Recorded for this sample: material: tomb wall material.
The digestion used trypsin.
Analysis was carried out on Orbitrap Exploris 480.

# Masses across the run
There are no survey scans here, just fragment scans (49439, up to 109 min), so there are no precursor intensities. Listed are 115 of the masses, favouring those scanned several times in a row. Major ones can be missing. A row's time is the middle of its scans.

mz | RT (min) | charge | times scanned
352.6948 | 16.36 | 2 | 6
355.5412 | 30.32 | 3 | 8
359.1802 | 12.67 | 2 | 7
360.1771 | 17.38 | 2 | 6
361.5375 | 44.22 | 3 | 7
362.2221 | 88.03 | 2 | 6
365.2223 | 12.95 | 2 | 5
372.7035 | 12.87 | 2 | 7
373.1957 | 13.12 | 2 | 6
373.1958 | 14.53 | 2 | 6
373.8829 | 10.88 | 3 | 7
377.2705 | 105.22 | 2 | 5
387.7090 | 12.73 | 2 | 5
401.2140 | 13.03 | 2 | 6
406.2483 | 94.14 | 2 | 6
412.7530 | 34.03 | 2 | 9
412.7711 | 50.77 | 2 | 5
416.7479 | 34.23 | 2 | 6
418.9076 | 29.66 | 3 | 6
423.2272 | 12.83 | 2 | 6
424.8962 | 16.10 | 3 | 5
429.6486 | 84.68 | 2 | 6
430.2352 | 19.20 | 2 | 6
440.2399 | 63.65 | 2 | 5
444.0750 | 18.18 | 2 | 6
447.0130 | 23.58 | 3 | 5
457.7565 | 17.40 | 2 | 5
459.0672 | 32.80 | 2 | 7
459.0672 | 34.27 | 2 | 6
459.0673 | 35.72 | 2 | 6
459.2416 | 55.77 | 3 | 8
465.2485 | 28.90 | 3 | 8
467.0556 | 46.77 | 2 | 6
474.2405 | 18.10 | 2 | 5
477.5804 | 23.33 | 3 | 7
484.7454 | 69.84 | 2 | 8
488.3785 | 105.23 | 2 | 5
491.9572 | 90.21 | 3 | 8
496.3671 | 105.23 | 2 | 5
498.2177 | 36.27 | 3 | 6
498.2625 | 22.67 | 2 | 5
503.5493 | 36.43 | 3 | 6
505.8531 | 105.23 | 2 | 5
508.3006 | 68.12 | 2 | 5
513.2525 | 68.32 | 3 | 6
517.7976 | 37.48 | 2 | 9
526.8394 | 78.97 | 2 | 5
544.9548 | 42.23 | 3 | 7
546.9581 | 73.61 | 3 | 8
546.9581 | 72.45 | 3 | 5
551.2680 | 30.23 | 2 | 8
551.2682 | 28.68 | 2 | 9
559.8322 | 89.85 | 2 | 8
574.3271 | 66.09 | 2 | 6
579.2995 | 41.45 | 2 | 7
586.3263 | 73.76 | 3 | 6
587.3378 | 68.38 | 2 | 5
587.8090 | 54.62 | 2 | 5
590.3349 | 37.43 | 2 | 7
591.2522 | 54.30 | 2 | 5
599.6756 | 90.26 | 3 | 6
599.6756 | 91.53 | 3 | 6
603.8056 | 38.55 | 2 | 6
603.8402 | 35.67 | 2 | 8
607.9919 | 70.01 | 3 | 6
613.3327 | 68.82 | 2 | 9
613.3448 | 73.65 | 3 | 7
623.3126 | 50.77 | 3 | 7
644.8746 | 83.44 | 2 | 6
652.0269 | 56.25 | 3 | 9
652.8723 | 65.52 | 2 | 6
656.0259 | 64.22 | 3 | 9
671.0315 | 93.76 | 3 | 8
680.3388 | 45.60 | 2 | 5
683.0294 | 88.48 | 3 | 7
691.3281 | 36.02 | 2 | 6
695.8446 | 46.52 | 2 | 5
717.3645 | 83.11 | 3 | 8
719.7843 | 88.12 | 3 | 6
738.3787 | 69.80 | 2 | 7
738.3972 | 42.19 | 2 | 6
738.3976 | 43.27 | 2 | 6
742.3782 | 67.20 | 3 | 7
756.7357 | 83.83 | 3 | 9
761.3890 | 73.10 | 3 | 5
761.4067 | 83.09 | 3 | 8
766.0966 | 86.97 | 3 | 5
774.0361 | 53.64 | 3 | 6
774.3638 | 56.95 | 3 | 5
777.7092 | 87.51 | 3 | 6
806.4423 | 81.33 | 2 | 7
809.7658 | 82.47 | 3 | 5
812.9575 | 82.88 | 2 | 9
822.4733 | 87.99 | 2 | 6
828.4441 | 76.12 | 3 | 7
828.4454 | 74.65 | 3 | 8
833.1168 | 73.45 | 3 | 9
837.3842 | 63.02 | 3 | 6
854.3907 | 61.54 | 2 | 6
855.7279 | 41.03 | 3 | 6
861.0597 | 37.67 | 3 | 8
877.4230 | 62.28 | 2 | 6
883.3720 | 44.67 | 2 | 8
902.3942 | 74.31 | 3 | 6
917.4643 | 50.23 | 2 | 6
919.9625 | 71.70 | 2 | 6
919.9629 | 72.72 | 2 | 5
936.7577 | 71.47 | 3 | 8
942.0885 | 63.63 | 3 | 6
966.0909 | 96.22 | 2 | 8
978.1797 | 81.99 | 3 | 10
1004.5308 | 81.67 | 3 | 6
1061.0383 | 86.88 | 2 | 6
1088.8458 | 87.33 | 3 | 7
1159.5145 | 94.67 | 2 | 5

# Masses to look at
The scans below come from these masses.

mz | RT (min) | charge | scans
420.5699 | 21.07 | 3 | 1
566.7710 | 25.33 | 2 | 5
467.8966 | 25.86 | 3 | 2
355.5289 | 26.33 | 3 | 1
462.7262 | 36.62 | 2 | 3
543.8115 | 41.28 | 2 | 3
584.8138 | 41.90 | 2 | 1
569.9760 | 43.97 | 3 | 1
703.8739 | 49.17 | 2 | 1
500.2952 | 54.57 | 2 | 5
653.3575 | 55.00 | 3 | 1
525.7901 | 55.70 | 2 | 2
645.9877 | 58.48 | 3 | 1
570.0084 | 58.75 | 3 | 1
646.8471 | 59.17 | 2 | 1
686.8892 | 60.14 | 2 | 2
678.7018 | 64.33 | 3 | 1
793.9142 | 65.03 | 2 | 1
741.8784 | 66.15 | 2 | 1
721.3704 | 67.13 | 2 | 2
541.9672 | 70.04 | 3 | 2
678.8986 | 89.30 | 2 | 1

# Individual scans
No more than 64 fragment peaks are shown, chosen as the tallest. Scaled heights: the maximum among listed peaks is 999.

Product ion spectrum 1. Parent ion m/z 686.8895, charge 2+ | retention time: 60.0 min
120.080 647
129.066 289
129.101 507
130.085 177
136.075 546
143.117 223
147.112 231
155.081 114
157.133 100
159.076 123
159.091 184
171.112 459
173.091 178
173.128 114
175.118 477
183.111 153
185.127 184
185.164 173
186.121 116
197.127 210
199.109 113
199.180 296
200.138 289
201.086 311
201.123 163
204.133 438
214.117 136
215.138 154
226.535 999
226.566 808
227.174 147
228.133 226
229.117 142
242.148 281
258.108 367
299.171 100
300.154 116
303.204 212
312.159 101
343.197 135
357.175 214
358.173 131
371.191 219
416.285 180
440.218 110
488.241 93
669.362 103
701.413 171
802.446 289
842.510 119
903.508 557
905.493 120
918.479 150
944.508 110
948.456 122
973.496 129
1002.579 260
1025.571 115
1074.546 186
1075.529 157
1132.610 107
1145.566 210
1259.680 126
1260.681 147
Peptide: IGAEVTTGDILVGK
How sure: 0.99
Assignments:
| m/z | ion |
|---|---|
| 129.101 | y1-18 |
| 130.085 | y1-17 |
| 143.117 | a2 |
| 147.112 | y1 |
| 171.112 | b2 |
| 186.121 | y2-18 |
| 204.133 | y2 |
| 242.148 | b3 |
| 258.108 | internal GAE |
| 300.154 | internal AEV |
| 303.204 | y3 |
| 343.197 | a4 |
| 357.175 | internal GAEV |
| 371.191 | b4 |
| 416.285 | y4 |
| 701.413 | y7 |
| 903.508 | y9 |
| 1002.579 | y10 |
| 1259.680 | y13 |
| 1260.681 | y13 13C |

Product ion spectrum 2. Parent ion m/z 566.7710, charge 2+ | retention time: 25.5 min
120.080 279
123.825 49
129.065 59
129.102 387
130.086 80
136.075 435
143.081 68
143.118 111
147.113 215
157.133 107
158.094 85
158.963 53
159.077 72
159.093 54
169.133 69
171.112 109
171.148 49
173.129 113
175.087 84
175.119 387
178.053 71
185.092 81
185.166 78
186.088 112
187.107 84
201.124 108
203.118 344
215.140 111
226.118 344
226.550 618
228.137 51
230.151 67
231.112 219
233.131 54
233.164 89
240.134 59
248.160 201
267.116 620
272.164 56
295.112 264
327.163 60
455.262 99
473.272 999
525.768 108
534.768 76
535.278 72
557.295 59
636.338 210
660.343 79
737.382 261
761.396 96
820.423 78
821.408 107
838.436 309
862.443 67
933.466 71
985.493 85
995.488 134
Peptide: M(ox)FTTYPQTK
How sure: 0.99
Assignments:
| m/z | ion |
|---|---|
| 120.080 | F immonium |
| 129.102 | y1-18 |
| 130.086 | y1-17 |
| 136.075 | Y immonium |
| 147.113 | y1 |
| 226.118 | internal PQ |
| 228.137 | y4-18^2 |
| 230.151 | y2-18 |
| 231.112 | b2-64 |
| 248.160 | y2 |
| 267.116 | a2 |
| 295.112 | b2 |
| 455.262 | y4-18 |
| 473.272 | y4 |
| 534.768 | precursor-64^2 |
| 636.338 | y5 |
| 737.382 | y6 |
| 820.423 | y7-18 |
| 821.408 | y7-17 |
| 838.436 | y7 |
| 985.493 | y8 |

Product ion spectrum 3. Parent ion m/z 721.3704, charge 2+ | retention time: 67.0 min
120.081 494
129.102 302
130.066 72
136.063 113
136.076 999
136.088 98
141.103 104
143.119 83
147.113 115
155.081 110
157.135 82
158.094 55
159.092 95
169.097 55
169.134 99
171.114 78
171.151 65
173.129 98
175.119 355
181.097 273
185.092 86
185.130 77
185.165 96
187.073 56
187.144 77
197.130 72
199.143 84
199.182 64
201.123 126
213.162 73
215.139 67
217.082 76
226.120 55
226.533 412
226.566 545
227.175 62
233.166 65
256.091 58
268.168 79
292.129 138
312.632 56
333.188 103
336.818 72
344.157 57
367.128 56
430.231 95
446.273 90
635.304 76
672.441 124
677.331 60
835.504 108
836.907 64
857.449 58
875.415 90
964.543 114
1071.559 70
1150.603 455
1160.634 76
Peptide: YQGEEYLILSAR
How sure: 0.99
Assignments:
| m/z | ion |
|---|---|
| 136.076 | Y immonium |
| 158.094 | y1-17 |
| 175.119 | y1 |
| 292.129 | b2 |
| 333.188 | y3 |
| 446.273 | y4 |
| 672.441 | y6 |
| 835.504 | y7 |
| 964.543 | y8 |
| 1150.603 | y10 |

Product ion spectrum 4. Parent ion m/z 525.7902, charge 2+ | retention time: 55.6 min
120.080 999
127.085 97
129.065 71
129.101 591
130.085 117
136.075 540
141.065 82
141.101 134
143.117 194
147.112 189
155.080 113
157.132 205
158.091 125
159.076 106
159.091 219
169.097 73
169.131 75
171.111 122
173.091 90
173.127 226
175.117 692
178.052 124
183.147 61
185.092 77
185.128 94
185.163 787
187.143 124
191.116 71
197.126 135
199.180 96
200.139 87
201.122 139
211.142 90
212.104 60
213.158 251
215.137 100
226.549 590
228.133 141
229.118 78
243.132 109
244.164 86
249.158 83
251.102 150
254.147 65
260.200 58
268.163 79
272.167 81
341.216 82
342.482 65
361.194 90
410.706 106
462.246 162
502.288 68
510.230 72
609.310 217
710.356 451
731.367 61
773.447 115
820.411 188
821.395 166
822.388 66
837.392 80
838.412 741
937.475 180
Peptide: IVQTFTWR
How sure: 0.99
Assignments:
| m/z | ion |
|---|---|
| 120.080 | F immonium |
| 158.091 | y1-17 |
| 159.091 | W immonium |
| 175.117 | y1 |
| 185.163 | a2 |
| 200.139 | internal VQ-28 |
| 213.158 | b2 |
| 228.133 | internal VQ |
| 341.216 | b3 |
| 361.194 | y2 |
| 410.706 | y6-18^2 |
| 462.246 | y3 |
| 609.310 | y4 |
| 710.356 | y5 |
| 820.411 | y6-18 |
| 821.395 | y6-17 |
| 838.412 | y6 |
| 937.475 | y7 |

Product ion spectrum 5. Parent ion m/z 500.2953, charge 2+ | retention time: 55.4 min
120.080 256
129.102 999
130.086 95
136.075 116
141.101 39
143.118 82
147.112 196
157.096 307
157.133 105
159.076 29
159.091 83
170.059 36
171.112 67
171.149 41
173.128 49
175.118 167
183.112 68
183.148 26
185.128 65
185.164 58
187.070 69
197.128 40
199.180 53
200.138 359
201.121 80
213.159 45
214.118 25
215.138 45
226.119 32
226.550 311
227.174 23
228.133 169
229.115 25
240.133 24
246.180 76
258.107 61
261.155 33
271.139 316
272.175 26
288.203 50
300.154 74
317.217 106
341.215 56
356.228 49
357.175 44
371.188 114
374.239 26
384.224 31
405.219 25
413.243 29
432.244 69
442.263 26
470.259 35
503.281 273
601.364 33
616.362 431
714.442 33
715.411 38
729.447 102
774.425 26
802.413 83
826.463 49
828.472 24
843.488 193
Peptide: GVNILADAVK
How sure: 0.99
Assignments:
| m/z | ion |
|---|---|
| 129.102 | a2 |
| 130.086 | y1-17 |
| 143.118 | internal AV-28 |
| 147.112 | y1 |
| 157.096 | b2 |
| 157.133 | internal LA-28 |
| 159.076 | internal AD-28 |
| 171.112 | internal AV |
| 185.128 | internal LA |
| 187.070 | internal AD |
| 199.180 | internal IL-28 |
| 200.138 | internal NI-28 |
| 214.118 | internal VN |
| 227.174 | internal IL |
| 228.133 | internal NI |
| 246.180 | y2 |
| 258.107 | internal ADA |
| 271.139 | b3 |
| 300.154 | internal LAD |
| 317.217 | y3 |
| 341.215 | internal NIL |
| 356.228 | a4 |
| 357.175 | internal ADAV |
| 371.188 | internal LADA |
| 384.224 | b4 |
| 413.243 | y8-18^2 |
| 432.244 | y4 |
| 503.281 | y5 |
| 616.362 | y6 |
| 729.447 | y7 |
| 826.463 | y8-17 |
| 843.488 | y8 |

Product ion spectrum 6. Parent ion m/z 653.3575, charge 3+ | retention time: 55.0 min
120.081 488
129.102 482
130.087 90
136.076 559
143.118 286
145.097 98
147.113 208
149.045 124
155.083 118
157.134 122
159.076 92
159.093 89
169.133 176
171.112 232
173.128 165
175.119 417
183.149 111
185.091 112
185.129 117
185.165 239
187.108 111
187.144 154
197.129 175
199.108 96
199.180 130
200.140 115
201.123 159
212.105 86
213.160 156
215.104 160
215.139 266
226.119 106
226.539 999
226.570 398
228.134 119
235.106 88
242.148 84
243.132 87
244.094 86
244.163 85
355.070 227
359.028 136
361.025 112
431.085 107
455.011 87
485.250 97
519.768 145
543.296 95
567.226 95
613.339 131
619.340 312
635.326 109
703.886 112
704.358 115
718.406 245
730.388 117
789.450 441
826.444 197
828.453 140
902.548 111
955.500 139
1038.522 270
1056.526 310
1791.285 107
Peptide: no reliable match

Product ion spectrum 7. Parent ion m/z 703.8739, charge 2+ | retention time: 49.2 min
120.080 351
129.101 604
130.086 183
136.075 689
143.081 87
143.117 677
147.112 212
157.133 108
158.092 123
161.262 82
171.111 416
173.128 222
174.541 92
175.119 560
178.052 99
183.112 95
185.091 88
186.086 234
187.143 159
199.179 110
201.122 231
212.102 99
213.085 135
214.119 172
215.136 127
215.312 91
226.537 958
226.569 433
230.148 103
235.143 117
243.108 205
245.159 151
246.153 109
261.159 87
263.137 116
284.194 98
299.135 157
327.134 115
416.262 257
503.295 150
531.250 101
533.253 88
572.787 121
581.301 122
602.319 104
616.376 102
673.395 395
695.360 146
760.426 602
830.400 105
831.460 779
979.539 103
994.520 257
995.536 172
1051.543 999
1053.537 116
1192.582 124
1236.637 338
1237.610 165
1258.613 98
Peptide: AVGQGYASGLRGIAS
How sure: 0.99
Assignments:
| m/z | ion |
|---|---|
| 136.075 | Y immonium |
| 143.117 | a2 |
| 158.092 | internal GQ-28 |
| 171.111 | b2 |
| 186.086 | internal GQ |
| 243.108 | internal GQG |
| 503.295 | y5 |
| 581.301 | y12-18^2 |
| 616.376 | y6 |
| 673.395 | y7 |
| 695.360 | precursor-17^2 |
| 760.426 | y8 |
| 831.460 | y9 |
| 994.520 | y10 |
| 1051.543 | y11 |
| 1236.637 | y13 |

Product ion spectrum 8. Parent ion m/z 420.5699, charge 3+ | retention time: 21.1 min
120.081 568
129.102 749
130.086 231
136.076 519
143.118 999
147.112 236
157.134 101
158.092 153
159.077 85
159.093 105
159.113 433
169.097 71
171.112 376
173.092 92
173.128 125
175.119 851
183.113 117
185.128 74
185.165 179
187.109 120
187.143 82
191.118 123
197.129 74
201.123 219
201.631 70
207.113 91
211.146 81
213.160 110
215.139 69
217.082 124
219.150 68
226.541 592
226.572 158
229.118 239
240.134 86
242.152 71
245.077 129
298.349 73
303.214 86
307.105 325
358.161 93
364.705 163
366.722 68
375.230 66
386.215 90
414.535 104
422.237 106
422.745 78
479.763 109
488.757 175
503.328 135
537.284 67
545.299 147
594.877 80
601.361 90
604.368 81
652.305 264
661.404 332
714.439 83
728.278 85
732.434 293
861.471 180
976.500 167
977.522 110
Peptide: AVLDEAGTTVKR
How sure: 0.99
Assignments:
| m/z | ion |
|---|---|
| 143.118 | a2 |
| 158.092 | y1-17 |
| 171.112 | b2 |
| 175.119 | y1 |
| 303.214 | y2 |
| 358.161 | internal LDE |
| 366.722 | y7^2 |
| 422.237 | y8-18^2 |
| 488.757 | y9^2 |
| 503.328 | y4 |
| 545.299 | y10^2 |
| 604.368 | y5 |
| 661.404 | y6 |
| 732.434 | y7 |
| 861.471 | y8 |
| 976.500 | y9 |

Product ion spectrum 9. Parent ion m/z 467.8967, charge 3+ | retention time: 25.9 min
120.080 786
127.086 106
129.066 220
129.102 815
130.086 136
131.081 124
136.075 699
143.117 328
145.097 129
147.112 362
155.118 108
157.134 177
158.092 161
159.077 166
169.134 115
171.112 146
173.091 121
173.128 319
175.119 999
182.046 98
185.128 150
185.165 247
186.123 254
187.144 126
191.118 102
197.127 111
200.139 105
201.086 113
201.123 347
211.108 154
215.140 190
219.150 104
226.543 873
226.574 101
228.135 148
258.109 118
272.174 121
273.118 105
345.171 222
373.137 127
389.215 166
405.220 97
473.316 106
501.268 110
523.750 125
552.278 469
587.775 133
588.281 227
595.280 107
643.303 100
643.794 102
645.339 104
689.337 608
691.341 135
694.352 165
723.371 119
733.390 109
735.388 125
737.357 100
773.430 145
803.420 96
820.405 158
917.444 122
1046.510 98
Peptide: VQGAEDIHYVDR
How sure: 0.99
Assignments:
| m/z | ion |
|---|---|
| 136.075 | Y immonium |
| 158.092 | y1-17 |
| 175.119 | y1 |
| 200.139 | a2 |
| 211.108 | b2-17 |
| 228.135 | b2 |
| 258.109 | internal GAE |
| 273.118 | y2-17 |
| 345.171 | y5^2 |
| 373.137 | internal GAED |
| 389.215 | y3 |
| 523.750 | y8^2 |
| 552.278 | y4 |
| 587.775 | y10^2 |
| 643.303 | y11-17^2 |
| 689.337 | y5 |
| 917.444 | y7 |

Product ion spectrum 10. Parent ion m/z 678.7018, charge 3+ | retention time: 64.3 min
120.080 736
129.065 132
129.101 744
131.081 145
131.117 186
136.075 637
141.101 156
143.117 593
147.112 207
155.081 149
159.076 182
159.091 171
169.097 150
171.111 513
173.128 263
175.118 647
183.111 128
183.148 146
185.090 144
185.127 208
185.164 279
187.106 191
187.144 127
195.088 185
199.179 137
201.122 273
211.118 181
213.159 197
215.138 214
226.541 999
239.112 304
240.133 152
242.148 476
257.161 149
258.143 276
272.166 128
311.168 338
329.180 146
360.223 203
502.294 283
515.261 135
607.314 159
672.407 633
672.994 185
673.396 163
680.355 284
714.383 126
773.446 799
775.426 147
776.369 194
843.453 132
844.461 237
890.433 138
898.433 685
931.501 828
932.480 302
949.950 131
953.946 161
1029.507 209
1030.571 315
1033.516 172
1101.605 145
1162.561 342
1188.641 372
Peptide: LQVEHPVSE(me)EVTGIDLVR
How sure: 0.30
Assignments:
| m/z | ion |
|---|---|
| 175.118 | y1 |
| 240.133 | internal VTG-18 |
| 242.148 | b2 |
| 257.161 | y2-17 |
| 258.143 | internal VTG |
| 502.294 | y4 |
| 607.314 | b5 |
| 672.407 | y6 |
| 714.383 | y13^2 |
| 773.446 | y7 |
| 1033.516 | b9 |
| 1162.561 | b10 |

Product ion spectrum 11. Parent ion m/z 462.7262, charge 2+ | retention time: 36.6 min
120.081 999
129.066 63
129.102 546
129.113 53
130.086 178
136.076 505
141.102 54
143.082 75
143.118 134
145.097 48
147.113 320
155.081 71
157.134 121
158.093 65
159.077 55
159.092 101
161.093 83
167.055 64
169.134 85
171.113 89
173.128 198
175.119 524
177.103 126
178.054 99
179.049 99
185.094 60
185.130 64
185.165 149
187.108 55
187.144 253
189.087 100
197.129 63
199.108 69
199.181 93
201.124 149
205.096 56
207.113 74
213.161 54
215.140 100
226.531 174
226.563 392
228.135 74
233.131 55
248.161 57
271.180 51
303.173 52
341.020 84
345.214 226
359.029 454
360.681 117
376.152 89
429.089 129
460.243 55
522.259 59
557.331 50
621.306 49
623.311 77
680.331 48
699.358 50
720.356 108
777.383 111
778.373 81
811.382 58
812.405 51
Peptide: FGPYDPTK
How sure: 0.99
Assignments:
| m/z | ion |
|---|---|
| 120.081 | F immonium |
| 129.102 | y1-18 |
| 130.086 | y1-17 |
| 136.076 | Y immonium |
| 147.113 | y1 |
| 177.103 | a2 |
| 205.096 | b2 |
| 248.161 | y2 |
| 345.214 | y3 |
| 360.681 | y6^2 |
| 376.152 | internal PYD |
| 460.243 | y4 |
| 623.311 | y5 |
| 720.356 | y6 |
| 777.383 | y7 |

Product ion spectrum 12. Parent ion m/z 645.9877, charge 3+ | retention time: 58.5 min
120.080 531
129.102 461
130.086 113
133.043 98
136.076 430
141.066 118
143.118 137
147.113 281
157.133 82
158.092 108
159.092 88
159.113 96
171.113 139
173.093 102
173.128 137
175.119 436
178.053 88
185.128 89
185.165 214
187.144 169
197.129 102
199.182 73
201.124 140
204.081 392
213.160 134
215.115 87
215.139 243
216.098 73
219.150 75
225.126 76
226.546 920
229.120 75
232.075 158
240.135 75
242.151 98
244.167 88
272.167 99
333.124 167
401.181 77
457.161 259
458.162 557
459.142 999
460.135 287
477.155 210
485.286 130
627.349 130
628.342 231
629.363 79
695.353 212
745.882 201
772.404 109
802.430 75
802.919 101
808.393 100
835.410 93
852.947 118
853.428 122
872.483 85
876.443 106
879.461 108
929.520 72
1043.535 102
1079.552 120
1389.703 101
Peptide: C(cam)ATITPDEARVEEFGLK
How sure: 0.90
Assignments:
| m/z | ion |
|---|---|
| 120.080 | F immonium |
| 129.102 | y1-18 |
| 130.086 | y1-17 |
| 133.043 | a1 |
| 147.113 | y1 |
| 159.113 | y3^2 |
| 204.081 | a2 |
| 232.075 | b2 |
| 333.124 | b3 |
| 695.353 | y12^2 |
| 745.882 | y13^2 |
| 802.430 | y14^2 |
| 852.947 | y15^2 |
| 879.461 | y16-18^2 |
| 1389.703 | y12 |

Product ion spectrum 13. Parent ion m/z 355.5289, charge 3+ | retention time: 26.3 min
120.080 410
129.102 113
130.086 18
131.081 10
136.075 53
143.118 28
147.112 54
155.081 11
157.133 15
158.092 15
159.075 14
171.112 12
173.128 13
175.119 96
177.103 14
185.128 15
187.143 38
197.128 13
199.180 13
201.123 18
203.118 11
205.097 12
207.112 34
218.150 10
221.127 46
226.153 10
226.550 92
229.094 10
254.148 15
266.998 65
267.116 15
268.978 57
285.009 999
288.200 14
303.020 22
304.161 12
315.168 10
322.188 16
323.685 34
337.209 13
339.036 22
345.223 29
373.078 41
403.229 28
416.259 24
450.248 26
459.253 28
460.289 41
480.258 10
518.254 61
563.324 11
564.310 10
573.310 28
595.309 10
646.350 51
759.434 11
Peptide: FGTLKDVER
How sure: 0.99
Assignments:
| m/z | ion |
|---|---|
| 120.080 | F immonium |
| 158.092 | y1-17 |
| 175.119 | y1 |
| 177.103 | a2 |
| 205.097 | b2 |
| 304.161 | y2 |
| 315.168 | y5-17^2 |
| 403.229 | y3 |
| 450.248 | y8-18^2 |
| 459.253 | y8^2 |
| 518.254 | y4 |
| 646.350 | y5 |
| 759.434 | y6 |

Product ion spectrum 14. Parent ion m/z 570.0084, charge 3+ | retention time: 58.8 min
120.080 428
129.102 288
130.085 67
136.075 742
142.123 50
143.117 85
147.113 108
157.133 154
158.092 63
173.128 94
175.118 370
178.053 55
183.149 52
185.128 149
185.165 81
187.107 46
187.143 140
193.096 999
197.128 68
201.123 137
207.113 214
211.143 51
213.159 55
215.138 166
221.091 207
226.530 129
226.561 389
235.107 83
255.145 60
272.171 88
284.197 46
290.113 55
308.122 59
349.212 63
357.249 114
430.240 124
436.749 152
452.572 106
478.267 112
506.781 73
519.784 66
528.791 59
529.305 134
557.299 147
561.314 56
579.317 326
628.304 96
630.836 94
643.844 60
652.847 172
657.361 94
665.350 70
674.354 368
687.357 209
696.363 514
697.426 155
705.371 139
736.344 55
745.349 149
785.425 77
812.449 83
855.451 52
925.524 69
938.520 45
Peptide: IAVLKDGLLQQVGTPR
How sure: 0.99
Assignments:
| m/z | ion |
|---|---|
| 157.133 | a2 |
| 158.092 | y1-17 |
| 175.118 | y1 |
| 185.128 | b2 |
| 207.113 | y4-17^2 |
| 255.145 | y2-17 |
| 272.171 | y2 |
| 284.197 | b3 |
| 349.212 | b7^2 |
| 430.240 | y4 |
| 529.305 | y5 |
| 657.361 | y6 |
| 697.426 | b7 |
| 785.425 | y7 |

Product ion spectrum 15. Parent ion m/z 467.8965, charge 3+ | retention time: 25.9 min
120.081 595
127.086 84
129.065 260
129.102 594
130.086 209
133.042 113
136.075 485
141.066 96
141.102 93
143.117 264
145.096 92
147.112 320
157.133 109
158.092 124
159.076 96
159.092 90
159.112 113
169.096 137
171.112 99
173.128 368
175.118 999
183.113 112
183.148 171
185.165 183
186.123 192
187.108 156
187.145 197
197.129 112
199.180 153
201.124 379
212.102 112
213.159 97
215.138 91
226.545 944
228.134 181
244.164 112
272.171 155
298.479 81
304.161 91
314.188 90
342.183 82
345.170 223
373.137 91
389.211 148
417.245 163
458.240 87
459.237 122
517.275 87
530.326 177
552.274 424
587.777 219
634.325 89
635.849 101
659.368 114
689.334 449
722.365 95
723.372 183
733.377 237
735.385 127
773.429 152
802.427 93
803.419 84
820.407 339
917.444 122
Same precursor as scan 9 and at about the same time. Shared peaks include that scan's b2, y1, y3, y4, y5, y5^2, y7 and y10^2.
Peptide: VQGAEDIHYVDR
How sure: 0.99
Assignments:
| m/z | ion |
|---|---|
| 136.075 | Y immonium |
| 158.092 | y1-17 |
| 175.118 | y1 |
| 228.134 | b2 |
| 345.170 | y5^2 |
| 373.137 | internal GAED |
| 389.211 | y3 |
| 552.274 | y4 |
| 587.777 | y10^2 |
| 689.334 | y5 |
| 802.427 | y6 |
| 917.444 | y7 |

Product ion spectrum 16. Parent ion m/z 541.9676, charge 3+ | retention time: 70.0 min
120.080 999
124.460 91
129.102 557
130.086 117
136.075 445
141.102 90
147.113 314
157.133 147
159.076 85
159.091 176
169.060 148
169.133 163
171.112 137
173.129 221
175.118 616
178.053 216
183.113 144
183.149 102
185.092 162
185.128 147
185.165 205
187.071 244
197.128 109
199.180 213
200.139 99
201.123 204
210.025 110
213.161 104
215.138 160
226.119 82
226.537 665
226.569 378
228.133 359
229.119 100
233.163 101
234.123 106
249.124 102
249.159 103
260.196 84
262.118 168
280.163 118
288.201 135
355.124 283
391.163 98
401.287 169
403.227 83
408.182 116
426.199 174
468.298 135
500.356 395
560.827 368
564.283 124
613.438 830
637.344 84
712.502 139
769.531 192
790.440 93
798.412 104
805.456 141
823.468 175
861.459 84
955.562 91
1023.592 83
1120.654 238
Peptide: IN(deam)FQPSLGNALHAIK
How sure: 0.55
Not ruled out: INFQ(deam)PSLGNALHAIK - 0.30
Assignments (first sequence):
| m/z | ion |
|---|---|
| 120.080 | F immonium |
| 129.102 | y1-18 |
| 130.086 | y1-17 |
| 147.113 | y1 |
| 201.123 | a2 |
| 229.119 | b2 |
| 260.196 | y2 |
| 391.163 | internal N(deam)FQ |
| 468.298 | y4 |
| 560.827 | y11^2 |
| 823.468 | y8 |
| 1023.592 | y10 |
| 1120.654 | y11 |

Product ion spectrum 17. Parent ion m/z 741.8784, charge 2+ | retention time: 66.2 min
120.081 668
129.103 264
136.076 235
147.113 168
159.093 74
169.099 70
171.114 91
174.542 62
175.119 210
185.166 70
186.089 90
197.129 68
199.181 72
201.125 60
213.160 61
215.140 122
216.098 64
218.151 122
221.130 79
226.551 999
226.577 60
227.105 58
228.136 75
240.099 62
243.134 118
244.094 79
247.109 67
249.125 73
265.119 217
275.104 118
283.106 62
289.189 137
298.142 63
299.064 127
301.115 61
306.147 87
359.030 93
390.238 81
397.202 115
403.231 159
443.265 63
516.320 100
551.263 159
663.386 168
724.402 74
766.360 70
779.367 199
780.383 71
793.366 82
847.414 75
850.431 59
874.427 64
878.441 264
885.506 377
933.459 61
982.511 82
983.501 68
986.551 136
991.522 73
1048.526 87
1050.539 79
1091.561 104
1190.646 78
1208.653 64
Peptide: EYGFTPEAVVTAAK
How sure: 0.99
Assignments:
| m/z | ion |
|---|---|
| 120.081 | F immonium |
| 129.103 | y1-18 |
| 136.076 | Y immonium |
| 147.113 | y1 |
| 201.125 | y2-17 |
| 218.151 | y2 |
| 265.119 | a2 |
| 275.104 | b2-18 |
| 289.189 | y3 |
| 298.142 | internal PEA |
| 306.147 | internal GFT |
| 390.238 | y4 |
| 885.506 | y9 |
| 986.551 | y10 |
| 1190.646 | y12 |

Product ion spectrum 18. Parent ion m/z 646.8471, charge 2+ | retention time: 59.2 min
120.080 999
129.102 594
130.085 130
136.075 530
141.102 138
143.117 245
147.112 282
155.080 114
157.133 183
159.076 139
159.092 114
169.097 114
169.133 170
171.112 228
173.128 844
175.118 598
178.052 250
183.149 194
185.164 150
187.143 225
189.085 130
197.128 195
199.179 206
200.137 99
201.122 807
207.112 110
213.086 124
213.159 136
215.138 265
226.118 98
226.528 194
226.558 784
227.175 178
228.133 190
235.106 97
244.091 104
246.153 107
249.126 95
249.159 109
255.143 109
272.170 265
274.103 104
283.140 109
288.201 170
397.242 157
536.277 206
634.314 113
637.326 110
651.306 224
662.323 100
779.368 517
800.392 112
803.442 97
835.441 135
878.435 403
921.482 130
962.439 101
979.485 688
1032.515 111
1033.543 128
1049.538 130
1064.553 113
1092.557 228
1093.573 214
Peptide: SLLTVQDYTPR
How sure: 0.99
Assignments:
| m/z | ion |
|---|---|
| 136.075 | Y immonium |
| 173.128 | a2 |
| 175.118 | y1 |
| 201.122 | b2 |
| 255.143 | y2-17 |
| 272.170 | y2 |
| 397.242 | b4-18 |
| 536.277 | y4 |
| 651.306 | y5 |
| 779.368 | y6 |
| 878.435 | y7 |
| 962.439 | y8-17 |
| 979.485 | y8 |
| 1092.557 | y9 |

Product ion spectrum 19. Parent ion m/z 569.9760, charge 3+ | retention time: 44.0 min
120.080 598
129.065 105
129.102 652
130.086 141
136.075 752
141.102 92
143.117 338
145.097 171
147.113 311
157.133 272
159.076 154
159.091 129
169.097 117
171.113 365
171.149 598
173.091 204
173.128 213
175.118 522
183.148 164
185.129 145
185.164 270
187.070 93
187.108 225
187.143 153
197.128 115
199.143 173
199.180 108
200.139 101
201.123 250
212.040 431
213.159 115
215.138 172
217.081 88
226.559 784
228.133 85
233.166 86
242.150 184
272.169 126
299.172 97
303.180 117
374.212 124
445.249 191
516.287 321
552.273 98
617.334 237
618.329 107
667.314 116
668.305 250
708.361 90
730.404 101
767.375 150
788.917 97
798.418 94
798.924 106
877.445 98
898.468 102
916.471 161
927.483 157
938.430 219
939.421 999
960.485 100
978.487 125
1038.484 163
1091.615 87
Peptide: IGAVAGHSVGEITAAAGAR
How sure: 0.99
Assignments:
| m/z | ion |
|---|---|
| 143.117 | a2 |
| 171.113 | b2 |
| 175.118 | y1 |
| 228.133 | internal GAV |
| 242.150 | b3 |
| 299.172 | internal GAVA |
| 303.180 | y3 |
| 374.212 | y4 |
| 445.249 | y5 |
| 516.287 | y6 |
| 617.334 | y7 |
| 788.917 | y18-18^2 |
| 898.468 | y10-18 |
| 916.471 | y10 |
| 960.485 | b11-18 |
| 978.487 | b11 |

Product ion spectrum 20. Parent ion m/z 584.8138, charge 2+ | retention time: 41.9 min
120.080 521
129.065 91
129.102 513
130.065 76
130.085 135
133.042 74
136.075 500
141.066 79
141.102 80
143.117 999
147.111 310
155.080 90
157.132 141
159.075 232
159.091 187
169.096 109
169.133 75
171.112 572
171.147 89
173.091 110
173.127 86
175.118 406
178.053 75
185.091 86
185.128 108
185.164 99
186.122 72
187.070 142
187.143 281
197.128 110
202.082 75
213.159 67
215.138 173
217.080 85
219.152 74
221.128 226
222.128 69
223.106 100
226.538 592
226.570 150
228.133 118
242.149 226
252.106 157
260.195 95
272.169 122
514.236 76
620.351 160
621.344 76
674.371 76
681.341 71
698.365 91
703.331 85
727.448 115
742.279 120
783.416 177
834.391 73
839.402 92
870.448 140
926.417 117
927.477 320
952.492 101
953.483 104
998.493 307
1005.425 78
Peptide: GLAGSYSSSVLK
How sure: 0.99
Assignments:
| m/z | ion |
|---|---|
| 129.102 | y1-18 |
| 130.085 | y1-17 |
| 136.075 | Y immonium |
| 143.117 | a2 |
| 147.111 | y1 |
| 171.112 | b2 |
| 242.149 | b3 |
| 260.195 | y2 |
| 620.351 | y6 |
| 783.416 | y7 |
| 870.448 | y8 |
| 927.477 | y9 |
| 998.493 | y10 |

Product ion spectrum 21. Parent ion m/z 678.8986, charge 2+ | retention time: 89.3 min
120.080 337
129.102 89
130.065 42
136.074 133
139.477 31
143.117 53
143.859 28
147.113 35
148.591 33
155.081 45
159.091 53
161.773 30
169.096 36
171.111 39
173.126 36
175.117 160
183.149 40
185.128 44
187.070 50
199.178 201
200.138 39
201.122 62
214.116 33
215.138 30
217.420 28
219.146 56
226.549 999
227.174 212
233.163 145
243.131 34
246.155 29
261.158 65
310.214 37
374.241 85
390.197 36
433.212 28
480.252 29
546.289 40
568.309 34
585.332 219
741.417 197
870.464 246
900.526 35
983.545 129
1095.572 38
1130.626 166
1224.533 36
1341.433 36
Peptide: ILFLEGVPEIAR
How sure: 0.99
Assignments:
| m/z | ion |
|---|---|
| 120.080 | F immonium |
| 175.117 | y1 |
| 185.128 | internal IA |
| 187.070 | internal EG |
| 199.178 | a2 |
| 215.138 | internal LE-28 |
| 227.174 | b2 |
| 233.163 | internal LF-28 |
| 243.131 | internal LE |
| 246.155 | y2 |
| 261.158 | internal LF |
| 374.241 | b3 |
| 390.197 | internal FLE |
| 568.309 | y5-17 |
| 585.332 | y5 |
| 741.417 | y7 |
| 870.464 | y8 |
| 983.545 | y9 |
| 1130.626 | y10 |

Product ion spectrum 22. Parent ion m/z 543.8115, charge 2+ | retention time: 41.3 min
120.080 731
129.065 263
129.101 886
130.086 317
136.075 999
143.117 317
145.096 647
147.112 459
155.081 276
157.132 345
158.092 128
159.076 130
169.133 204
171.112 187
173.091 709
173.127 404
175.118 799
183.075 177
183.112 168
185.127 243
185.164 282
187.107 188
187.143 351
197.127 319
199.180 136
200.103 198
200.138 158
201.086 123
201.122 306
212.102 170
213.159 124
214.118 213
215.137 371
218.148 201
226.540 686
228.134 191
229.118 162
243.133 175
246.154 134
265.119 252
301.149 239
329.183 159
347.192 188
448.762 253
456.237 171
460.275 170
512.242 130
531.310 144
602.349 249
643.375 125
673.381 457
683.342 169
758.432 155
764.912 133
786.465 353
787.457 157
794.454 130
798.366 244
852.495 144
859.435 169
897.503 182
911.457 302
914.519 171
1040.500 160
Peptide: TAQLAAALEAK
How sure: 0.99
Assignments:
| m/z | ion |
|---|---|
| 129.101 | y1-18 |
| 130.086 | y1-17 |
| 145.096 | a2 |
| 147.112 | y1 |
| 155.081 | b2-18 |
| 173.091 | b2 |
| 200.138 | y2-18 |
| 201.122 | y2-17 |
| 214.118 | internal AAA |
| 218.148 | y2 |
| 301.149 | b3 |
| 329.183 | y3-18 |
| 347.192 | y3 |
| 448.762 | y9-18^2 |
| 460.275 | y4 |
| 531.310 | y5 |
| 602.349 | y6 |
| 673.381 | y7 |
| 786.465 | y8 |
| 897.503 | y9-17 |
| 914.519 | y9 |

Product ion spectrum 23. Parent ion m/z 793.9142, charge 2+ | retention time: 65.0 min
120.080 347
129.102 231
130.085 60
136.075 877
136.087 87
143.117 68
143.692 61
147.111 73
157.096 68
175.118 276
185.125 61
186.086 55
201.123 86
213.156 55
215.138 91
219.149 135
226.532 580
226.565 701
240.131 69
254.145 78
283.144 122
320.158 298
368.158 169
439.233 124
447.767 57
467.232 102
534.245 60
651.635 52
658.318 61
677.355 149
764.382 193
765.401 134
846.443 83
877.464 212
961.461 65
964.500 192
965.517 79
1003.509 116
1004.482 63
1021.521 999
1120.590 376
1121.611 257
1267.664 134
Peptide: VGYFVGSLSSTSINR
How sure: 0.99
Assignments:
| m/z | ion |
|---|---|
| 120.080 | F immonium |
| 129.102 | a2 |
| 136.075 | Y immonium |
| 157.096 | b2 |
| 175.118 | y1 |
| 201.123 | internal SL |
| 320.158 | b3 |
| 368.158 | internal GYF |
| 439.233 | y8^2 |
| 467.232 | b4 |
| 677.355 | y6 |
| 764.382 | y7 |
| 877.464 | y8 |
| 964.500 | y9 |
| 1003.509 | y10-18 |
| 1004.482 | y10-17 |
| 1021.521 | y10 |
| 1120.590 | y11 |
| 1267.664 | y12 |

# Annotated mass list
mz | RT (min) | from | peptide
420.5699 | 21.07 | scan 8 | AVLDEAGTTVKR
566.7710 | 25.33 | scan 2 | M(ox)FTTYPQTK
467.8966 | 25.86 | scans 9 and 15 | VQGAEDIHYVDR
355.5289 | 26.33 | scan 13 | FGTLKDVER
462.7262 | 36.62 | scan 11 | FGPYDPTK
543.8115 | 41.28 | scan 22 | TAQLAAALEAK
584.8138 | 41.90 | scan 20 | GLAGSYSSSVLK
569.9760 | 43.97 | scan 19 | IGAVAGHSVGEITAAAGAR
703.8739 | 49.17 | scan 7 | AVGQGYASGLRGIAS
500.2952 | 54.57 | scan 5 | GVNILADAVK
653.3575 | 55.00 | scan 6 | no label
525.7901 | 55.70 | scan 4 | IVQTFTWR
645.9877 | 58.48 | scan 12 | C(cam)ATITPDEARVEEFGLK
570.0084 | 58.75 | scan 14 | IAVLKDGLLQQVGTPR
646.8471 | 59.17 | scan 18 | SLLTVQDYTPR
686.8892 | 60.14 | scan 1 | IGAEVTTGDILVGK
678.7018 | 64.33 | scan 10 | LQVEHPVSE(me)EVTGIDLVR (only a guess)
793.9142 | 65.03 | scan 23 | VGYFVGSLSSTSINR
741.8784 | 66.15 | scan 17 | EYGFTPEAVVTAAK
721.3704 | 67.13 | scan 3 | YQGEEYLILSAR
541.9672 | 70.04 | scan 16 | IN(deam)FQPSLGNALHAIK (uncertain)
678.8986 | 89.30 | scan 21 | ILFLEGVPEIAR